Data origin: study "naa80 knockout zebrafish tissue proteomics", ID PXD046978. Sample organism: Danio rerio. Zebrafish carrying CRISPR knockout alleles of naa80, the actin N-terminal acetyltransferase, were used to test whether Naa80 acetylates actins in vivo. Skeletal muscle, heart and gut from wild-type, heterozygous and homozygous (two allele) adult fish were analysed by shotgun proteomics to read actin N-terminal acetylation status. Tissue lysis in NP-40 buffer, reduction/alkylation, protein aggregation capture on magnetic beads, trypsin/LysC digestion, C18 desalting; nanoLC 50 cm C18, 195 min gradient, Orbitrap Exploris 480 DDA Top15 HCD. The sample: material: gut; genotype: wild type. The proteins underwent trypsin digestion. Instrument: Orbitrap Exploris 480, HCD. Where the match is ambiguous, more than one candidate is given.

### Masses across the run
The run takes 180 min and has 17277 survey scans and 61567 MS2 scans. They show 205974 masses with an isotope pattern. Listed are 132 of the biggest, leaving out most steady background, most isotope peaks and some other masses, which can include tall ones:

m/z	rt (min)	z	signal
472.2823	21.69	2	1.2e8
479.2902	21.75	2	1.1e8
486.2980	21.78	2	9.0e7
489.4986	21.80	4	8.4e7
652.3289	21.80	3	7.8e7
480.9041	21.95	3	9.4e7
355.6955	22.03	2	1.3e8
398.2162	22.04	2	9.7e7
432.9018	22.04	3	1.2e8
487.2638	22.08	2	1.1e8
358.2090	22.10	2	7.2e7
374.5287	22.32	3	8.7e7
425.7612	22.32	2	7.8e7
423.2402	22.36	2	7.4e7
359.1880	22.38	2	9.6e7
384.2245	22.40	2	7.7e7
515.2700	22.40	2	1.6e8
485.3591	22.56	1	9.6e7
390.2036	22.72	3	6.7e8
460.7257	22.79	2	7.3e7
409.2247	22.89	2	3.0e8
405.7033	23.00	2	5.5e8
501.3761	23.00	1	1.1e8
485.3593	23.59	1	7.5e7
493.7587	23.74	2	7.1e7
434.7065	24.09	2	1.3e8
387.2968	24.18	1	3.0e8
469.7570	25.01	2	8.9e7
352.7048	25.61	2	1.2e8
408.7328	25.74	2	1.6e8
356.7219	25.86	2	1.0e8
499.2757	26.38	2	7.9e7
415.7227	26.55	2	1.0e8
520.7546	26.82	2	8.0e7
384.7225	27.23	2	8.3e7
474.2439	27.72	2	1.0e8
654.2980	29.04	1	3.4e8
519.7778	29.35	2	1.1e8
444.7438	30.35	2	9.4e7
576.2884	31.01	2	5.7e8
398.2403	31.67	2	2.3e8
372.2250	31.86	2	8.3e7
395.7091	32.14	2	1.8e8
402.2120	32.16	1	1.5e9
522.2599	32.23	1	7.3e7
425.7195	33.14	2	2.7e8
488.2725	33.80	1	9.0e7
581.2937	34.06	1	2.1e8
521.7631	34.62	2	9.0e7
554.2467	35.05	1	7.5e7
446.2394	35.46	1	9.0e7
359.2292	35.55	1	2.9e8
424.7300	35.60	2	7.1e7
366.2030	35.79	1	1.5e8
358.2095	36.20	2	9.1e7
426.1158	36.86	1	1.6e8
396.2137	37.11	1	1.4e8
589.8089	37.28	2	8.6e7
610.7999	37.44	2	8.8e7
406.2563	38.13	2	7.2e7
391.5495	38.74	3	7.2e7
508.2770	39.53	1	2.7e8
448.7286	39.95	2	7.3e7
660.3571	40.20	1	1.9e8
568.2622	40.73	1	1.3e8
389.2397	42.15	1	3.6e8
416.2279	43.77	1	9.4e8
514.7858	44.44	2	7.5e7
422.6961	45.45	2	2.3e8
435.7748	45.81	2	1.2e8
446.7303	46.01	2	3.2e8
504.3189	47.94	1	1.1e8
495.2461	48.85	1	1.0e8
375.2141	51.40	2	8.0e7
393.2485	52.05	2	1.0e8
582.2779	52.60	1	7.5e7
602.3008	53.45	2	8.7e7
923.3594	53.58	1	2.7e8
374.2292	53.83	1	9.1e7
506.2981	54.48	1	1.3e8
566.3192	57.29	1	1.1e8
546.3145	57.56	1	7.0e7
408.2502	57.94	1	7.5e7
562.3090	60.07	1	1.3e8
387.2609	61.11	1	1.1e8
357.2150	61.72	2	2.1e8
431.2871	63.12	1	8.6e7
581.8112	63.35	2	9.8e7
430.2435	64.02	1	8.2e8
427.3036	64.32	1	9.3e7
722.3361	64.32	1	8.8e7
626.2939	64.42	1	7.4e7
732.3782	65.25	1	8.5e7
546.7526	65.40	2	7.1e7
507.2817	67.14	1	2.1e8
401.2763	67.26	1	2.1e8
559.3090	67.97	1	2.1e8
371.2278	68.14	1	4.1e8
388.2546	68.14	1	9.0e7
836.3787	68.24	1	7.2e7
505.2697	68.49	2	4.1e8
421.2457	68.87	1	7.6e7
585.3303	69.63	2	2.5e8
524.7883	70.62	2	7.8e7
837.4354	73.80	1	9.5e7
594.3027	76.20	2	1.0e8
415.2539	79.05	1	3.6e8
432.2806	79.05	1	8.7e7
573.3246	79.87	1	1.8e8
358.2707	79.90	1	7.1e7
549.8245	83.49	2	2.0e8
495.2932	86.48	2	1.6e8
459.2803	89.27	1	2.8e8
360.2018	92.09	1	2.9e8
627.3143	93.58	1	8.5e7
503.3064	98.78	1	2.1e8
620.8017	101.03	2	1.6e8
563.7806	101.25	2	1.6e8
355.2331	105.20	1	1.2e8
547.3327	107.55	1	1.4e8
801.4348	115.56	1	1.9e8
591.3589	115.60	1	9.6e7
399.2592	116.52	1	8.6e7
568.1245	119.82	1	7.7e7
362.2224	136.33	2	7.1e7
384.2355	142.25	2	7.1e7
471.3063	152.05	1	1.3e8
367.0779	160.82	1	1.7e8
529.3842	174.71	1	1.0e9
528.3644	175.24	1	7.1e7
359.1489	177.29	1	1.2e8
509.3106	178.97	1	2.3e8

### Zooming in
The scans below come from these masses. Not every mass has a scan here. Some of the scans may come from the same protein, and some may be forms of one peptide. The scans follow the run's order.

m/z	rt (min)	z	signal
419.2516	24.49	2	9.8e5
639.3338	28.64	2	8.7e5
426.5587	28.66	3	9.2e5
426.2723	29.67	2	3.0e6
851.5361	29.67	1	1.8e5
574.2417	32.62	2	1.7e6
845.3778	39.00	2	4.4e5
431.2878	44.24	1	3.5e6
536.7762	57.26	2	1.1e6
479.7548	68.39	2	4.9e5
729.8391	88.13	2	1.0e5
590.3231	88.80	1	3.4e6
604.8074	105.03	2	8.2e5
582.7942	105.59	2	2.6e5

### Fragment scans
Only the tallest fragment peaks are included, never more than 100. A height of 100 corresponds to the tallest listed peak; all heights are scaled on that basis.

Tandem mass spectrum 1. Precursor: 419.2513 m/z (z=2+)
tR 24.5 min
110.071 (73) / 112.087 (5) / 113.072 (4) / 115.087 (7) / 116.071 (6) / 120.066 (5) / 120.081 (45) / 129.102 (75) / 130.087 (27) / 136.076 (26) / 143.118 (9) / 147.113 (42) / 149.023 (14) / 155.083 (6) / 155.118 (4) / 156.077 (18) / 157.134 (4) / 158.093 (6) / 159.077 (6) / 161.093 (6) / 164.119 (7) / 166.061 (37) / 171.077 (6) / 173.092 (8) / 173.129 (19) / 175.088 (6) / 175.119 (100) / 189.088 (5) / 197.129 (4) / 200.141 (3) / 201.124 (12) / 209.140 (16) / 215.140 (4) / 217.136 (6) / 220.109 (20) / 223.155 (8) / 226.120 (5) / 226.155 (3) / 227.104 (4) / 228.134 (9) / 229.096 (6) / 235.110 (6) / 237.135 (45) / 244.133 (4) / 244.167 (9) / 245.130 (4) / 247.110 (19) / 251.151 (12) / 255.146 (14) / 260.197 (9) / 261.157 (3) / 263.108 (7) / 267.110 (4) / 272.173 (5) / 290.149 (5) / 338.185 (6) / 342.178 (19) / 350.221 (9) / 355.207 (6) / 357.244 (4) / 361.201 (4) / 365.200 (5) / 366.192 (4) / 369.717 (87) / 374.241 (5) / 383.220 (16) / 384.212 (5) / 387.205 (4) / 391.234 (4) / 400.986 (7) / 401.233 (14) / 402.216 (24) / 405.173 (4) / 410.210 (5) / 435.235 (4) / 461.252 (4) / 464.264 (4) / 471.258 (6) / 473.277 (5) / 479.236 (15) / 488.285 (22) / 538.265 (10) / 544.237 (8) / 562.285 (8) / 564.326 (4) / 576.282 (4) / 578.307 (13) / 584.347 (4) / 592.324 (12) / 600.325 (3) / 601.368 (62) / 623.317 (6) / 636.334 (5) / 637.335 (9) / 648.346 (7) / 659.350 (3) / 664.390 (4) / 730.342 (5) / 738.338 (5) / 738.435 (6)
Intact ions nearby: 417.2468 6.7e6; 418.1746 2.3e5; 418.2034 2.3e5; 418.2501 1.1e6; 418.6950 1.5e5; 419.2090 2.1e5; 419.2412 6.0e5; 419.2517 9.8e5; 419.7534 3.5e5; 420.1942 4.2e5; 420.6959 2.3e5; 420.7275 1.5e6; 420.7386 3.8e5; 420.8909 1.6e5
Sequence: VHINNLK
Est. probability: 98%
Not ruled out: none found
Fragment matches: 110.07 = imm(H) | 129.10 = y1-H2O | 130.09 = y1-NH3 | 147.11 = y1 | 209.14 = a2 | 237.14 = b2 | 260.20 = y2 | 342.18 = internal INN | 350.22 = b3 | 361.20 = y6-NH3^2 | 369.72 = y6^2 | 374.24 = y3 | 464.26 = b4 | 471.26 = y4-NH3 | 479.24 = internal HINN | 488.29 = y4 | 578.31 = b5 | 584.35 = y5-NH3 | 601.37 = y5 | 738.44 = y6

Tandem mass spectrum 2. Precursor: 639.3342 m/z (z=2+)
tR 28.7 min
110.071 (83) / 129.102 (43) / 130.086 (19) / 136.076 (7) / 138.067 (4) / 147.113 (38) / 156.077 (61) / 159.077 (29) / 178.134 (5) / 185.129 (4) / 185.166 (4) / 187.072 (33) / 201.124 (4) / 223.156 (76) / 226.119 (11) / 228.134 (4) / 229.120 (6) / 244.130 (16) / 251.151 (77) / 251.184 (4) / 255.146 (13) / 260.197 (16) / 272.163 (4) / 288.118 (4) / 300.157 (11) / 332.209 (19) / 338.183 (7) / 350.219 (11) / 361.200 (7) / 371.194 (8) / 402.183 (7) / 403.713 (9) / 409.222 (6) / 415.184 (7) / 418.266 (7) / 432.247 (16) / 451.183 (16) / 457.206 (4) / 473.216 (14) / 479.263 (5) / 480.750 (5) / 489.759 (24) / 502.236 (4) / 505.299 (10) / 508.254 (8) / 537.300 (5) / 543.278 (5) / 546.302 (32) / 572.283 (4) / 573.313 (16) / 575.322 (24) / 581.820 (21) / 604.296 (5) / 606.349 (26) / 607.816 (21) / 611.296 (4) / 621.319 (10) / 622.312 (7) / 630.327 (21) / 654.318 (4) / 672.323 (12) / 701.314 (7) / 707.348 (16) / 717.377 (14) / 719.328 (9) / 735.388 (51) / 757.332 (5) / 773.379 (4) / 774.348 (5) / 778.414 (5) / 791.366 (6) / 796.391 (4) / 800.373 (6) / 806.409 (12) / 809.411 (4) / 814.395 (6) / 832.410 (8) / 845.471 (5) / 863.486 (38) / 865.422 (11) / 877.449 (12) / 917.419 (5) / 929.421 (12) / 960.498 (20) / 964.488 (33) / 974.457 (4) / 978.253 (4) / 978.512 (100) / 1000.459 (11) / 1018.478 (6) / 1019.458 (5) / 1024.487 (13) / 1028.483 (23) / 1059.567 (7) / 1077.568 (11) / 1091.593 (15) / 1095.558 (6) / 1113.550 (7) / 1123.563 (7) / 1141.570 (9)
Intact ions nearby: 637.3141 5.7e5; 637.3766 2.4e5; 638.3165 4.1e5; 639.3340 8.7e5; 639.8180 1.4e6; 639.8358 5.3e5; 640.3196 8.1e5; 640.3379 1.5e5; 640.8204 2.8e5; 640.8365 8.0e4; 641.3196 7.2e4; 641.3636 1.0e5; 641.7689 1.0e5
Sequence: DAIDKETSGTLK
Est. probability: 99%
Not ruled out: none found
Fragment matches: 129.10 = y1-H2O | 130.09 = y1-NH3 | 147.11 = y1 | 159.08 = a2 | 185.13 = internal AI | 187.07 = b2 | 201.12 = internal ID-CO | 229.12 = internal ID | 244.13 = internal DK | 260.20 = y2 | 272.16 = a3 | 300.16 = b3 | 415.18 = b4 | 418.27 = y4 | 432.25 = y8^2 | 480.75 = y9-H2O^2 | 489.76 = y9^2 | 505.30 = y5 | 537.30 = y10-H2O^2 | 543.28 = b5 | 546.30 = y10^2 | 573.31 = y11-NH3^2 | 581.82 = y11^2 | 606.35 = y6 | 630.33 = precursor-H2O^2 | 672.32 = b6 | 717.38 = y7-H2O | 735.39 = y7 | 845.47 = y8-H2O | 863.49 = y8 | 917.42 = b9 | 960.50 = y9-H2O | 978.51 = y9 | 1000.46 = b10-H2O | 1018.48 = b10 | 1091.59 = y10 | 1113.55 = b11-H2O

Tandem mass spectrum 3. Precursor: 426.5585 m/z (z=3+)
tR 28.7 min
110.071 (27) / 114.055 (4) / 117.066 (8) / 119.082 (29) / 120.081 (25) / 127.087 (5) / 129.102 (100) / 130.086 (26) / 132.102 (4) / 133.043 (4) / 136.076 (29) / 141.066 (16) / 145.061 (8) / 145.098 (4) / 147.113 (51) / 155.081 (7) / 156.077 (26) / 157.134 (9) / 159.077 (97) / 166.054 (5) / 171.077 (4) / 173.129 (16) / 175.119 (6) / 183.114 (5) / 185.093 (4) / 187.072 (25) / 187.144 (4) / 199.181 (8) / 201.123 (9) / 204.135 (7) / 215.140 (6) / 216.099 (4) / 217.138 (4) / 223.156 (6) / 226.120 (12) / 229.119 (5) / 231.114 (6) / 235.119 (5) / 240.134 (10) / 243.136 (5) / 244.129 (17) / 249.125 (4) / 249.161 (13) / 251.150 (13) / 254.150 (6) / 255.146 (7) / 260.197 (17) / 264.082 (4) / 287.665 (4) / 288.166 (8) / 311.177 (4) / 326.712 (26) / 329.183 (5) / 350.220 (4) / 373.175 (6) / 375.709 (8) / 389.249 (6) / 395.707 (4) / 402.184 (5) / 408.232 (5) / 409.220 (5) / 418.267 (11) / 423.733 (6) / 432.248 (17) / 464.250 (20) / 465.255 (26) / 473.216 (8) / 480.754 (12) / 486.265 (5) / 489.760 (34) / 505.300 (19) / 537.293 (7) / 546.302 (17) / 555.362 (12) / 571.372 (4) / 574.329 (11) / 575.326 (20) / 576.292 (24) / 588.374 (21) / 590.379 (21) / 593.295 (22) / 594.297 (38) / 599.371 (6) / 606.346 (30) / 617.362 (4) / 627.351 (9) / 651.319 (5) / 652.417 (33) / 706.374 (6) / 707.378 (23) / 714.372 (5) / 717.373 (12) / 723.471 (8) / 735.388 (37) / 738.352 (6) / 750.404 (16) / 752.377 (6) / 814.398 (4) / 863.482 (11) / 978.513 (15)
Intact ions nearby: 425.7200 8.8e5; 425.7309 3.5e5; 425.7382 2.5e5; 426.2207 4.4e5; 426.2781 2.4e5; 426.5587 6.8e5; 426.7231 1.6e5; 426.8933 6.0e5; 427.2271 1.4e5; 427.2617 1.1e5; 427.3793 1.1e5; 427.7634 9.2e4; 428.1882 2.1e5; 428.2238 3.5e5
Same neutral mass as scan 2, at another charge and at about the same time. Shared peaks include scan 2's y5, y6, y7, y8, y8^2, y9, y9^2 and y10^2.
Sequence: DAIDKETSGTLK
Est. probability: 99%
Not ruled out: none found
Fragment matches: 129.10 = y1-H2O | 130.09 = y1-NH3 | 147.11 = y1 | 159.08 = a2 | 187.07 = b2 | 201.12 = y4-NH3^2 | 260.20 = y2 | 373.18 = internal DKE | 418.27 = y4 | 423.73 = y8-NH3^2 | 432.25 = y8^2 | 480.75 = y9-H2O^2 | 489.76 = y9^2 | 505.30 = y5 | 537.29 = y10-H2O^2 | 546.30 = y10^2 | 606.35 = y6 | 717.37 = y7-H2O | 735.39 = y7 | 863.48 = y8 | 978.51 = y9

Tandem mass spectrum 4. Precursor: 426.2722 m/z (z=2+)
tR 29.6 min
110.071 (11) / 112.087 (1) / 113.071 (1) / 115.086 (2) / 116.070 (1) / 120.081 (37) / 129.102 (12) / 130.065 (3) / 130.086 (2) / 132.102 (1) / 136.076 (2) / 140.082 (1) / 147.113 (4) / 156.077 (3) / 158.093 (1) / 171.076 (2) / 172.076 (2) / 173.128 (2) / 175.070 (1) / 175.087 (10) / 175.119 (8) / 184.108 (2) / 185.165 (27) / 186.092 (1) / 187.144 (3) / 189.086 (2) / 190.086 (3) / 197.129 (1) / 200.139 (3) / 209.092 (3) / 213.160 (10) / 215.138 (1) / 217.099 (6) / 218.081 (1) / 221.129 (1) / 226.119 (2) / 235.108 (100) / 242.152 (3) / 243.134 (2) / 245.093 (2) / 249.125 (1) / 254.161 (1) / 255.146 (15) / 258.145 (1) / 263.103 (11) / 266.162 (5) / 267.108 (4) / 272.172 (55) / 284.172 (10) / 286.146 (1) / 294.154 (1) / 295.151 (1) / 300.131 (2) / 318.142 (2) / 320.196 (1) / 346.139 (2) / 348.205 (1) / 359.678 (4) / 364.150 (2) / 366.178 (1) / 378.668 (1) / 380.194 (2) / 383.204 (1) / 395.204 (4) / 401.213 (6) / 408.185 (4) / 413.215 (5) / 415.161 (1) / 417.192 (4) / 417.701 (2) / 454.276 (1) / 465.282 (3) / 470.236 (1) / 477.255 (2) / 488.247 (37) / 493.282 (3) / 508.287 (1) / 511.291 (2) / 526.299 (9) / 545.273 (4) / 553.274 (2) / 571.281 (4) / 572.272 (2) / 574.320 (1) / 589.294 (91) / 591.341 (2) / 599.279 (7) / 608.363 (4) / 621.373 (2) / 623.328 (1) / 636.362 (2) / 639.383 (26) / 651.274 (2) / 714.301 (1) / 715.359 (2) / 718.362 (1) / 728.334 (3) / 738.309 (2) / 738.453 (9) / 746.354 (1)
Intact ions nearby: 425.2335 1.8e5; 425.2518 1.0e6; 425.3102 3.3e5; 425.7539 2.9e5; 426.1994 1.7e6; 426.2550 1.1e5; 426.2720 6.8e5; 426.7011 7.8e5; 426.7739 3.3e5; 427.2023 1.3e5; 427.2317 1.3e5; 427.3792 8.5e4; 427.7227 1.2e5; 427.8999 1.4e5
Sequence: IVIIEHK
Est. probability: 99%
Not ruled out: none found
Fragment matches: 110.07 = imm(H) | 129.10 = y1-H2O | 130.09 = y1-NH3 | 147.11 = y1 | 185.17 = a2 | 213.16 = b2 | 266.16 = y2-H2O | 284.17 = y2 | 320.20 = y5^2 | 395.20 = y3-H2O | 413.22 = y3 | 508.29 = y4-H2O | 526.30 = y4 | 621.37 = y5-H2O | 639.38 = y5 | 738.45 = y6

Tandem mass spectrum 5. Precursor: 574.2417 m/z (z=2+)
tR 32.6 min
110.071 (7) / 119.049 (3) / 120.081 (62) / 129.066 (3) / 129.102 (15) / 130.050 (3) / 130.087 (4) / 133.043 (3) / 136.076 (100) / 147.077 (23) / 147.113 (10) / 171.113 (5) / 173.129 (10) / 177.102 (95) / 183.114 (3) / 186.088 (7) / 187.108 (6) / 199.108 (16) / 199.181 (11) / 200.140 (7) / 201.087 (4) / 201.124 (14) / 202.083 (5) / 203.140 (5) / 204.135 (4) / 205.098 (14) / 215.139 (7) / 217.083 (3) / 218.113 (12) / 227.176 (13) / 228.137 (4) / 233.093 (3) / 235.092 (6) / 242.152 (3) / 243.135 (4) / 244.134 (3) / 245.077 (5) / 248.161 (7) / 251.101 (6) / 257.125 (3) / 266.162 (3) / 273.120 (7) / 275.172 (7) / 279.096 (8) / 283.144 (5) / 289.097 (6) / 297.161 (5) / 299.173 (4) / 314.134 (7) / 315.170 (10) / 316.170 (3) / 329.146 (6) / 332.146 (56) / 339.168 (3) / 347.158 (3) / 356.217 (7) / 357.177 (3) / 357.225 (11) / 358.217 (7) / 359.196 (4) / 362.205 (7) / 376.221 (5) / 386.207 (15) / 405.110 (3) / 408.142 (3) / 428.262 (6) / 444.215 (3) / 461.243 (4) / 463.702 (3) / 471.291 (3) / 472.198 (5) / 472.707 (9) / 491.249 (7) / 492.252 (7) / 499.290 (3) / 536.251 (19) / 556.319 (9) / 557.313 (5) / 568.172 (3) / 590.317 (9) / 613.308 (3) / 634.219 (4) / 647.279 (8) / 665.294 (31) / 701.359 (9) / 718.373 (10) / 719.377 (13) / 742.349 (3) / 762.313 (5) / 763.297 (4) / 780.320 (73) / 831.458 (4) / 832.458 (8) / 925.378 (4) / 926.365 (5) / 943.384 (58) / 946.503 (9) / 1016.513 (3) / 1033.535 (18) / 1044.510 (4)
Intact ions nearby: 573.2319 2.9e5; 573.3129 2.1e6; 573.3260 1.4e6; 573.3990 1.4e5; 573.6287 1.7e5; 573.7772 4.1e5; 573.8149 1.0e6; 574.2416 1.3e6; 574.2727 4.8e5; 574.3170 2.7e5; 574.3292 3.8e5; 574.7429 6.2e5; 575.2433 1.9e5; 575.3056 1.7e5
Sequence: GFYDEC(cam)QTK
Est. probability: 99%
Not ruled out: none found
Fragment matches: 120.08 = imm(F) | 129.10 = y1-H2O | 130.09 = y1-NH3 | 133.04 = imm(C(cam)) | 136.08 = imm(Y) | 147.11 = y1 | 177.10 = a2 | 205.10 = b2 | 217.08 = internal DE-CO | 245.08 = internal DE | 248.16 = y2 | 251.10 = internal YD-CO | 279.10 = internal YD | 289.10 = internal C(cam)Q | 359.20 = y3-NH3 | 376.22 = y3 | 405.11 = internal DEC(cam) | 408.14 = internal YDE | 472.20 = y7^2 | 536.25 = y4 | 568.17 = internal YDEC(cam) | 647.28 = y5-H2O | 665.29 = y5 | 762.31 = y6-H2O | 763.30 = y6-NH3 | 780.32 = y6 | 925.38 = y7-H2O | 926.37 = y7-NH3 | 943.38 = y7

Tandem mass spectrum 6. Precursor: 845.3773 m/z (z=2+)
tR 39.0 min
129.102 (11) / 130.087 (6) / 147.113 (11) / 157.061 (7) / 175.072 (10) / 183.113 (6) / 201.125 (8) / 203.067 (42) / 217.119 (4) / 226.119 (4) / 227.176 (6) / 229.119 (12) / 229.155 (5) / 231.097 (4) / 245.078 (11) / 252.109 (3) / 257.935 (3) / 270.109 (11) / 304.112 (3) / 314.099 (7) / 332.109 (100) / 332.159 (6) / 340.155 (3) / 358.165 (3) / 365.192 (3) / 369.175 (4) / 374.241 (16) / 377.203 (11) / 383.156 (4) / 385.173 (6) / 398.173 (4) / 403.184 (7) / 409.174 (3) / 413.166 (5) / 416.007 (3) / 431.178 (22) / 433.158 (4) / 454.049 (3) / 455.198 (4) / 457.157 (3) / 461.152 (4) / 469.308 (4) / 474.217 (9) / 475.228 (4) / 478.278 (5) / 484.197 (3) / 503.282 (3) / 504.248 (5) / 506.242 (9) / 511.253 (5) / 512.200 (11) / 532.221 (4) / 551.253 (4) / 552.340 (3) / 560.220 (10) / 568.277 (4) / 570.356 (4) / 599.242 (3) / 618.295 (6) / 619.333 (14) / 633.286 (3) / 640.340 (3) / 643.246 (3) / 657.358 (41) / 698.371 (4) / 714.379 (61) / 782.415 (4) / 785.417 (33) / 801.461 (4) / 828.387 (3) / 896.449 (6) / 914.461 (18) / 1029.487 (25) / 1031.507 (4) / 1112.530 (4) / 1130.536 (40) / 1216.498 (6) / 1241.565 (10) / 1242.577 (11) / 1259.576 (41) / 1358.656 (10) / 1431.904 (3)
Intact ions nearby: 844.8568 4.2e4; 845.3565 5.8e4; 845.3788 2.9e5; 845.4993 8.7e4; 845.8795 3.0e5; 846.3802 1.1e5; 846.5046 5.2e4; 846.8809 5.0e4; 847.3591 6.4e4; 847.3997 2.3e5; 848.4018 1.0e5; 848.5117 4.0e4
Sequence: SDEVETDEAGPGENLK
Est. probability: 99%
Not ruled out: none found
Fragment matches: 129.10 = y1-H2O | 130.09 = y1-NH3 | 147.11 = y1 | 175.07 = a2 | 201.13 = internal EV-CO | 203.07 = b2 | 226.12 = internal AGP | 229.12 = internal EV | 231.10 = internal ET | 245.08 = internal DE | 304.11 = a3 | 314.10 = b3-H2O | 332.11 = b3 | 374.24 = y3 | 403.18 = a4 | 413.17 = b4-H2O | 431.18 = b4 | 503.28 = y4 | 506.24 = y10-H2O^2 | 511.25 = internal PGENL | 560.22 = b5 | 657.36 = y6 | 714.38 = y7 | 785.42 = y8 | 896.45 = y9-H2O | 914.46 = y9 | 1029.49 = y10 | 1112.53 = y11-H2O | 1130.54 = y11 | 1241.57 = y12-H2O | 1242.58 = y12-H2O 13C | 1259.58 = y12 | 1358.66 = y13

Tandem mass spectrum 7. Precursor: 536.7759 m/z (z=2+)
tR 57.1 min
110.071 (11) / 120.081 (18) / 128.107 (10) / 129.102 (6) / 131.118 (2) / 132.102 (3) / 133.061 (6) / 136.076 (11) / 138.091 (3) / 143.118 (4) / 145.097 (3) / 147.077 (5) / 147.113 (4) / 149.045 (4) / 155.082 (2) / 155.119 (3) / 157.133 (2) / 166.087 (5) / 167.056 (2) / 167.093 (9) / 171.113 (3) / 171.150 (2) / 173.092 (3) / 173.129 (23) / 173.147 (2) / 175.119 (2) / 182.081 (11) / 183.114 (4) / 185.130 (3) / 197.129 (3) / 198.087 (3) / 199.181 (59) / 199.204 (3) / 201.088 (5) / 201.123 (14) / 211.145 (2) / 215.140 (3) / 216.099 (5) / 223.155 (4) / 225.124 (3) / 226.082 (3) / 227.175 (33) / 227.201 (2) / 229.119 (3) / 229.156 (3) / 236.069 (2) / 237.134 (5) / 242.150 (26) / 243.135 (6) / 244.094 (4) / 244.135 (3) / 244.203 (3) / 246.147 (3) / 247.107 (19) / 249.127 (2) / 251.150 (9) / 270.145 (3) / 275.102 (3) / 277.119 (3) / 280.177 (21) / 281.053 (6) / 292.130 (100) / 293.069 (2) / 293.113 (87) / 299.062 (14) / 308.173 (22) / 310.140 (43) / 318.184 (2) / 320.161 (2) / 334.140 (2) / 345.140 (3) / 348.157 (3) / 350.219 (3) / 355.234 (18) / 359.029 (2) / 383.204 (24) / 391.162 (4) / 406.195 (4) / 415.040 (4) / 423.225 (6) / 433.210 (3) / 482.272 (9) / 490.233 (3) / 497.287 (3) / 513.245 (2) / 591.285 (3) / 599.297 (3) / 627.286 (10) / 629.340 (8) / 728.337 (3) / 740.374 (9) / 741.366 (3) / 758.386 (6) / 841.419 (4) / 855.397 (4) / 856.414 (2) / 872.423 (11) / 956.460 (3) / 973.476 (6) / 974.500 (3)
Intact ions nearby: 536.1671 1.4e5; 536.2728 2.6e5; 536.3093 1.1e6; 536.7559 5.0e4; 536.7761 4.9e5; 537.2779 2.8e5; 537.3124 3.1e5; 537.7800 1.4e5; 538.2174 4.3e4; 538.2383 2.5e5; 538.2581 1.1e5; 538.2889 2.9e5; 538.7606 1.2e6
Sequence: VTNEFVHIN
Est. probability: 99%
Not ruled out: none found
Fragment matches: 110.07 = imm(H) | 120.08 = imm(F) | 133.06 = y1 | 173.13 = a2 | 183.11 = b2-H2O | 201.12 = b2 | 229.12 = y2-NH3 | 246.15 = y2 | 383.20 = y3 | 482.27 = y4 | 591.29 = b5 | 629.34 = y5 | 740.37 = y6-H2O | 741.37 = y6-NH3 | 758.39 = y6 | 855.40 = y7-NH3 | 872.42 = y7 | 956.46 = y8-NH3 | 973.48 = y8

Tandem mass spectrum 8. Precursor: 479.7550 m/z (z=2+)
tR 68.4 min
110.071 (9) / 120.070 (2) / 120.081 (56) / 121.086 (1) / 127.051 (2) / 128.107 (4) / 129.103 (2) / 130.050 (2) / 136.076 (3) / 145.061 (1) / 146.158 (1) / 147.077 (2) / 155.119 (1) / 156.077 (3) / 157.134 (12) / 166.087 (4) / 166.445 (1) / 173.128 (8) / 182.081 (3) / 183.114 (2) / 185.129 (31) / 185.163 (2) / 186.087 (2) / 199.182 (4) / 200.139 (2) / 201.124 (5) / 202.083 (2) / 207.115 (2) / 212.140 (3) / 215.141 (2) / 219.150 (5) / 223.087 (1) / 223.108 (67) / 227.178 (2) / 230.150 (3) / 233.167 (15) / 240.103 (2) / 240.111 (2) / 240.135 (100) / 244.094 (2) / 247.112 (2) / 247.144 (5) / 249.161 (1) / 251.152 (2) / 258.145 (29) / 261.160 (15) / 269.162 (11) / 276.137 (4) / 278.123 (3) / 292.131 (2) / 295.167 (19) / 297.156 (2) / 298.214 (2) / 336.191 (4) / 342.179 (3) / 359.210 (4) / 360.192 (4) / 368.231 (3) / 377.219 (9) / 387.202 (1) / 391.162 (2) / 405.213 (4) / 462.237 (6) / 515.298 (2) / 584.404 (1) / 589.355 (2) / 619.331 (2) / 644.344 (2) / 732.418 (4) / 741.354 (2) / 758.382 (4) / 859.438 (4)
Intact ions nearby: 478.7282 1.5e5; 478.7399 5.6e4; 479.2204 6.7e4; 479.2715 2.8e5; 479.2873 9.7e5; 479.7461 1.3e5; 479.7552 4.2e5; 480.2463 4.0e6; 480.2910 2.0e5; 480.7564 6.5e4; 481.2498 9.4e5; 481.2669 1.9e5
Against scan 7, the neutral mass is about 114.04 Da lighter. The peaks in common include scan 7's b2. Moved by the same mass: that scan's y3 to 269.16 (y2 here), y4 to 368.23 (y3 here), y5 to 515.30 (y4 here), y6 to 644.34 (y5 here), y7 to 758.38 (y6 here).
Sequence: VTNEFVHI
Est. probability: 95%
Not ruled out: none found
Fragment matches: 110.07 = imm(H) | 120.08 = imm(F) | 121.09 = imm(F) 13C | 173.13 = a2 | 183.11 = b2-H2O | 201.12 = b2 | 251.15 = y2-H2O | 269.16 = y2 | 297.16 = b3-H2O | 368.23 = y3 | 391.16 = internal NEF | 515.30 = y4 | 644.34 = y5 | 741.35 = y6-NH3 | 758.38 = y6 | 859.44 = y7

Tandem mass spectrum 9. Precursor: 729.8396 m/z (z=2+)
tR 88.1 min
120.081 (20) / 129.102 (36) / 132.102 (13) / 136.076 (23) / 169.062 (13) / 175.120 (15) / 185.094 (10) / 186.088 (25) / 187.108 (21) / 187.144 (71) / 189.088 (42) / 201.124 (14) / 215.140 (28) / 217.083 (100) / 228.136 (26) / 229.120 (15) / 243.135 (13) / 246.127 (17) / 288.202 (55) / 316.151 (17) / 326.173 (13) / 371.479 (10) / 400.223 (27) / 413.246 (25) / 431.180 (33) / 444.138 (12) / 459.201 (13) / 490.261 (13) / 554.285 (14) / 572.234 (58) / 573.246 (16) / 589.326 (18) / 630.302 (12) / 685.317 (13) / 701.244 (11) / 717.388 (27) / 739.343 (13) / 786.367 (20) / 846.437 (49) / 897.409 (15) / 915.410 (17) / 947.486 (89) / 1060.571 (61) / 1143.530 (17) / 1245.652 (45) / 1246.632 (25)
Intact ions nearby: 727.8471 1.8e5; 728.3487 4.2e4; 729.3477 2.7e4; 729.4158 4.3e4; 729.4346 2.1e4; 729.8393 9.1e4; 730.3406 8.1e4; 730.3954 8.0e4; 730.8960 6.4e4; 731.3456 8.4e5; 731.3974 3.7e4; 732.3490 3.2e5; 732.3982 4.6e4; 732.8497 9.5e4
Sequence: SEVDLETIKDM(ox)Y
Est. probability: 99%
Not ruled out: none found
Fragment matches: 136.08 = imm(Y) | 189.09 = a2 | 217.08 = b2 | 316.15 = b3 | 431.18 = b4 | 444.14 = y3 | 572.23 = y4 | 630.30 = b11-H2O^2 | 685.32 = y5 | 786.37 = y6 | 897.41 = y7-H2O | 915.41 = y7 | 1143.53 = y9

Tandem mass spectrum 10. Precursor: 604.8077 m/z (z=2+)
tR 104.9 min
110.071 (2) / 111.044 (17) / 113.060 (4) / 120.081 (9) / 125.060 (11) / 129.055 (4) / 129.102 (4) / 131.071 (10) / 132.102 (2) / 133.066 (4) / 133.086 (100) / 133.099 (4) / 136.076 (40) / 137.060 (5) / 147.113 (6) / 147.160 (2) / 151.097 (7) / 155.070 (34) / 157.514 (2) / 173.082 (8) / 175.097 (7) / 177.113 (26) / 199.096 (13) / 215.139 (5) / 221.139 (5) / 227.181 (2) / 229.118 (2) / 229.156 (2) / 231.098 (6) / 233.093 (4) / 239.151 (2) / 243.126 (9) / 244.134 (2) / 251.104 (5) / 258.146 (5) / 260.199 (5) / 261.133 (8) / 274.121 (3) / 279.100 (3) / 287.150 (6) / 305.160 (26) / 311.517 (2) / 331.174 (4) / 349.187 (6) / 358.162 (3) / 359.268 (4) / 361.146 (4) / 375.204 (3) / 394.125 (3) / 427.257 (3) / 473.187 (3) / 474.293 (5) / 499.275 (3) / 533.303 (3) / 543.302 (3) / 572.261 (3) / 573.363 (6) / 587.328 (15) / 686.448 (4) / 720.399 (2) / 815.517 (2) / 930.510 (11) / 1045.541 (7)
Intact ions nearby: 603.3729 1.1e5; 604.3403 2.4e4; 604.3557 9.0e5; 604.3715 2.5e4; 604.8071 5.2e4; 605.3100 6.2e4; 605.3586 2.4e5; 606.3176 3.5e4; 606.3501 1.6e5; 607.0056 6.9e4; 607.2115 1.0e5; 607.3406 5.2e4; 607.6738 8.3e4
Sequence: YDDELVDVLK
Est. probability: 99%
Not ruled out: none found
Fragment matches: 129.10 = y1-H2O | 136.08 = imm(Y) | 147.11 = y1 | 251.10 = a2 | 260.20 = y2 | 279.10 = b2 | 359.27 = y3 | 394.13 = b3 | 474.29 = y4 | 573.36 = y5 | 686.45 = y6 | 930.51 = y8 | 1045.54 = y9

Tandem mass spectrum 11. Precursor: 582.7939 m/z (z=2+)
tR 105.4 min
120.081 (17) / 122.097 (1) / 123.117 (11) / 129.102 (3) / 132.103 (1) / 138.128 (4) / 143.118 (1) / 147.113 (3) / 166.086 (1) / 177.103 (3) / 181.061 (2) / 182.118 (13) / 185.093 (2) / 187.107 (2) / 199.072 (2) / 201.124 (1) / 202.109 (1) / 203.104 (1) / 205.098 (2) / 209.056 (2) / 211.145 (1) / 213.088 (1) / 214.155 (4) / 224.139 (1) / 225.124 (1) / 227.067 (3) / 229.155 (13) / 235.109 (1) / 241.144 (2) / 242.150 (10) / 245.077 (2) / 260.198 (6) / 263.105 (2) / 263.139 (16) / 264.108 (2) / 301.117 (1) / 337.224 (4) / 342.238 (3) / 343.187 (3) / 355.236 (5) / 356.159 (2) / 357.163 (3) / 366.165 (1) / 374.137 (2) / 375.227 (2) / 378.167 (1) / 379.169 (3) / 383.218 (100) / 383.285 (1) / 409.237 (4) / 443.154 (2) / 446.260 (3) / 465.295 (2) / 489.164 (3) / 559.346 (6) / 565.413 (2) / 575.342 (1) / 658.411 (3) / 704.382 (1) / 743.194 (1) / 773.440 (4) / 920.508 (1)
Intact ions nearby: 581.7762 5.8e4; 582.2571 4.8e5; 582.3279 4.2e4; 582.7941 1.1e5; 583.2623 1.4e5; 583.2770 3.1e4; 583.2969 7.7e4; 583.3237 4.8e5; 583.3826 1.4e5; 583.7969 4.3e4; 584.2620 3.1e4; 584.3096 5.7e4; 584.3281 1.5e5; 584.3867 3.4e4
Sequence: EDFDVIADIK
Est. probability: 99%
Not ruled out: none found
Fragment matches: 120.08 = imm(F) | 129.10 = y1-H2O | 147.11 = y1 | 227.07 = b2-H2O | 245.08 = b2 | 260.20 = y2 | 374.14 = b3-H2O | 375.23 = y3 | 446.26 = y4 | 489.16 = b4-H2O | 559.35 = y5 | 658.41 = y6 | 773.44 = y7 | 920.51 = y8

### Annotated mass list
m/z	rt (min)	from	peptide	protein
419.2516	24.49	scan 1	VHINNLK	ppp6c
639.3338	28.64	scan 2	DAIDKETSGTLK	anxa13
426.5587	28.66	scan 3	DAIDKETSGTLK	anxa13
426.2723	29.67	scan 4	IVIIEHK	gspt1l
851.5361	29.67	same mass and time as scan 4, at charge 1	IVIIEHK	gspt1l
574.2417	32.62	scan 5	GFYDEC(cam)QTK	ppp6c
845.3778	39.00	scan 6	SDEVETDEAGPGENLK	gspt1l
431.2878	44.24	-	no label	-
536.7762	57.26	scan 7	VTNEFVHIN	ppp6c
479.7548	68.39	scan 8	VTNEFVHI	ppp6c
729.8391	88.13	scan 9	SEVDLETIKDM(ox)Y	anxa13
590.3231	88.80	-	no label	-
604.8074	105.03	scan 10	YDDELVDVLK	anxa13
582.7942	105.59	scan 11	EDFDVIADIK	anxa13

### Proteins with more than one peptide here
- Scans 1, 5, 7 and 8: 4 peptides of Serine/threonine-protein phosphatase (ppp6c, Q7ZUS7). These scans cover residues 124-132 and 220-231 of its 305 residues.
- Scans 2, 3, 9, 10 and 11: 4 peptides of Annexin (anxa13, Q6PHG3). These scans cover residues 12-21, 60-69, 222-233 and 276-287 of its 316 residues.
- Scans 4 and 6: 2 peptides of G1 to S phase transition 1 (gspt1l, Q7T358). These scans cover residues 426-441 and 475-481 of its 577 residues.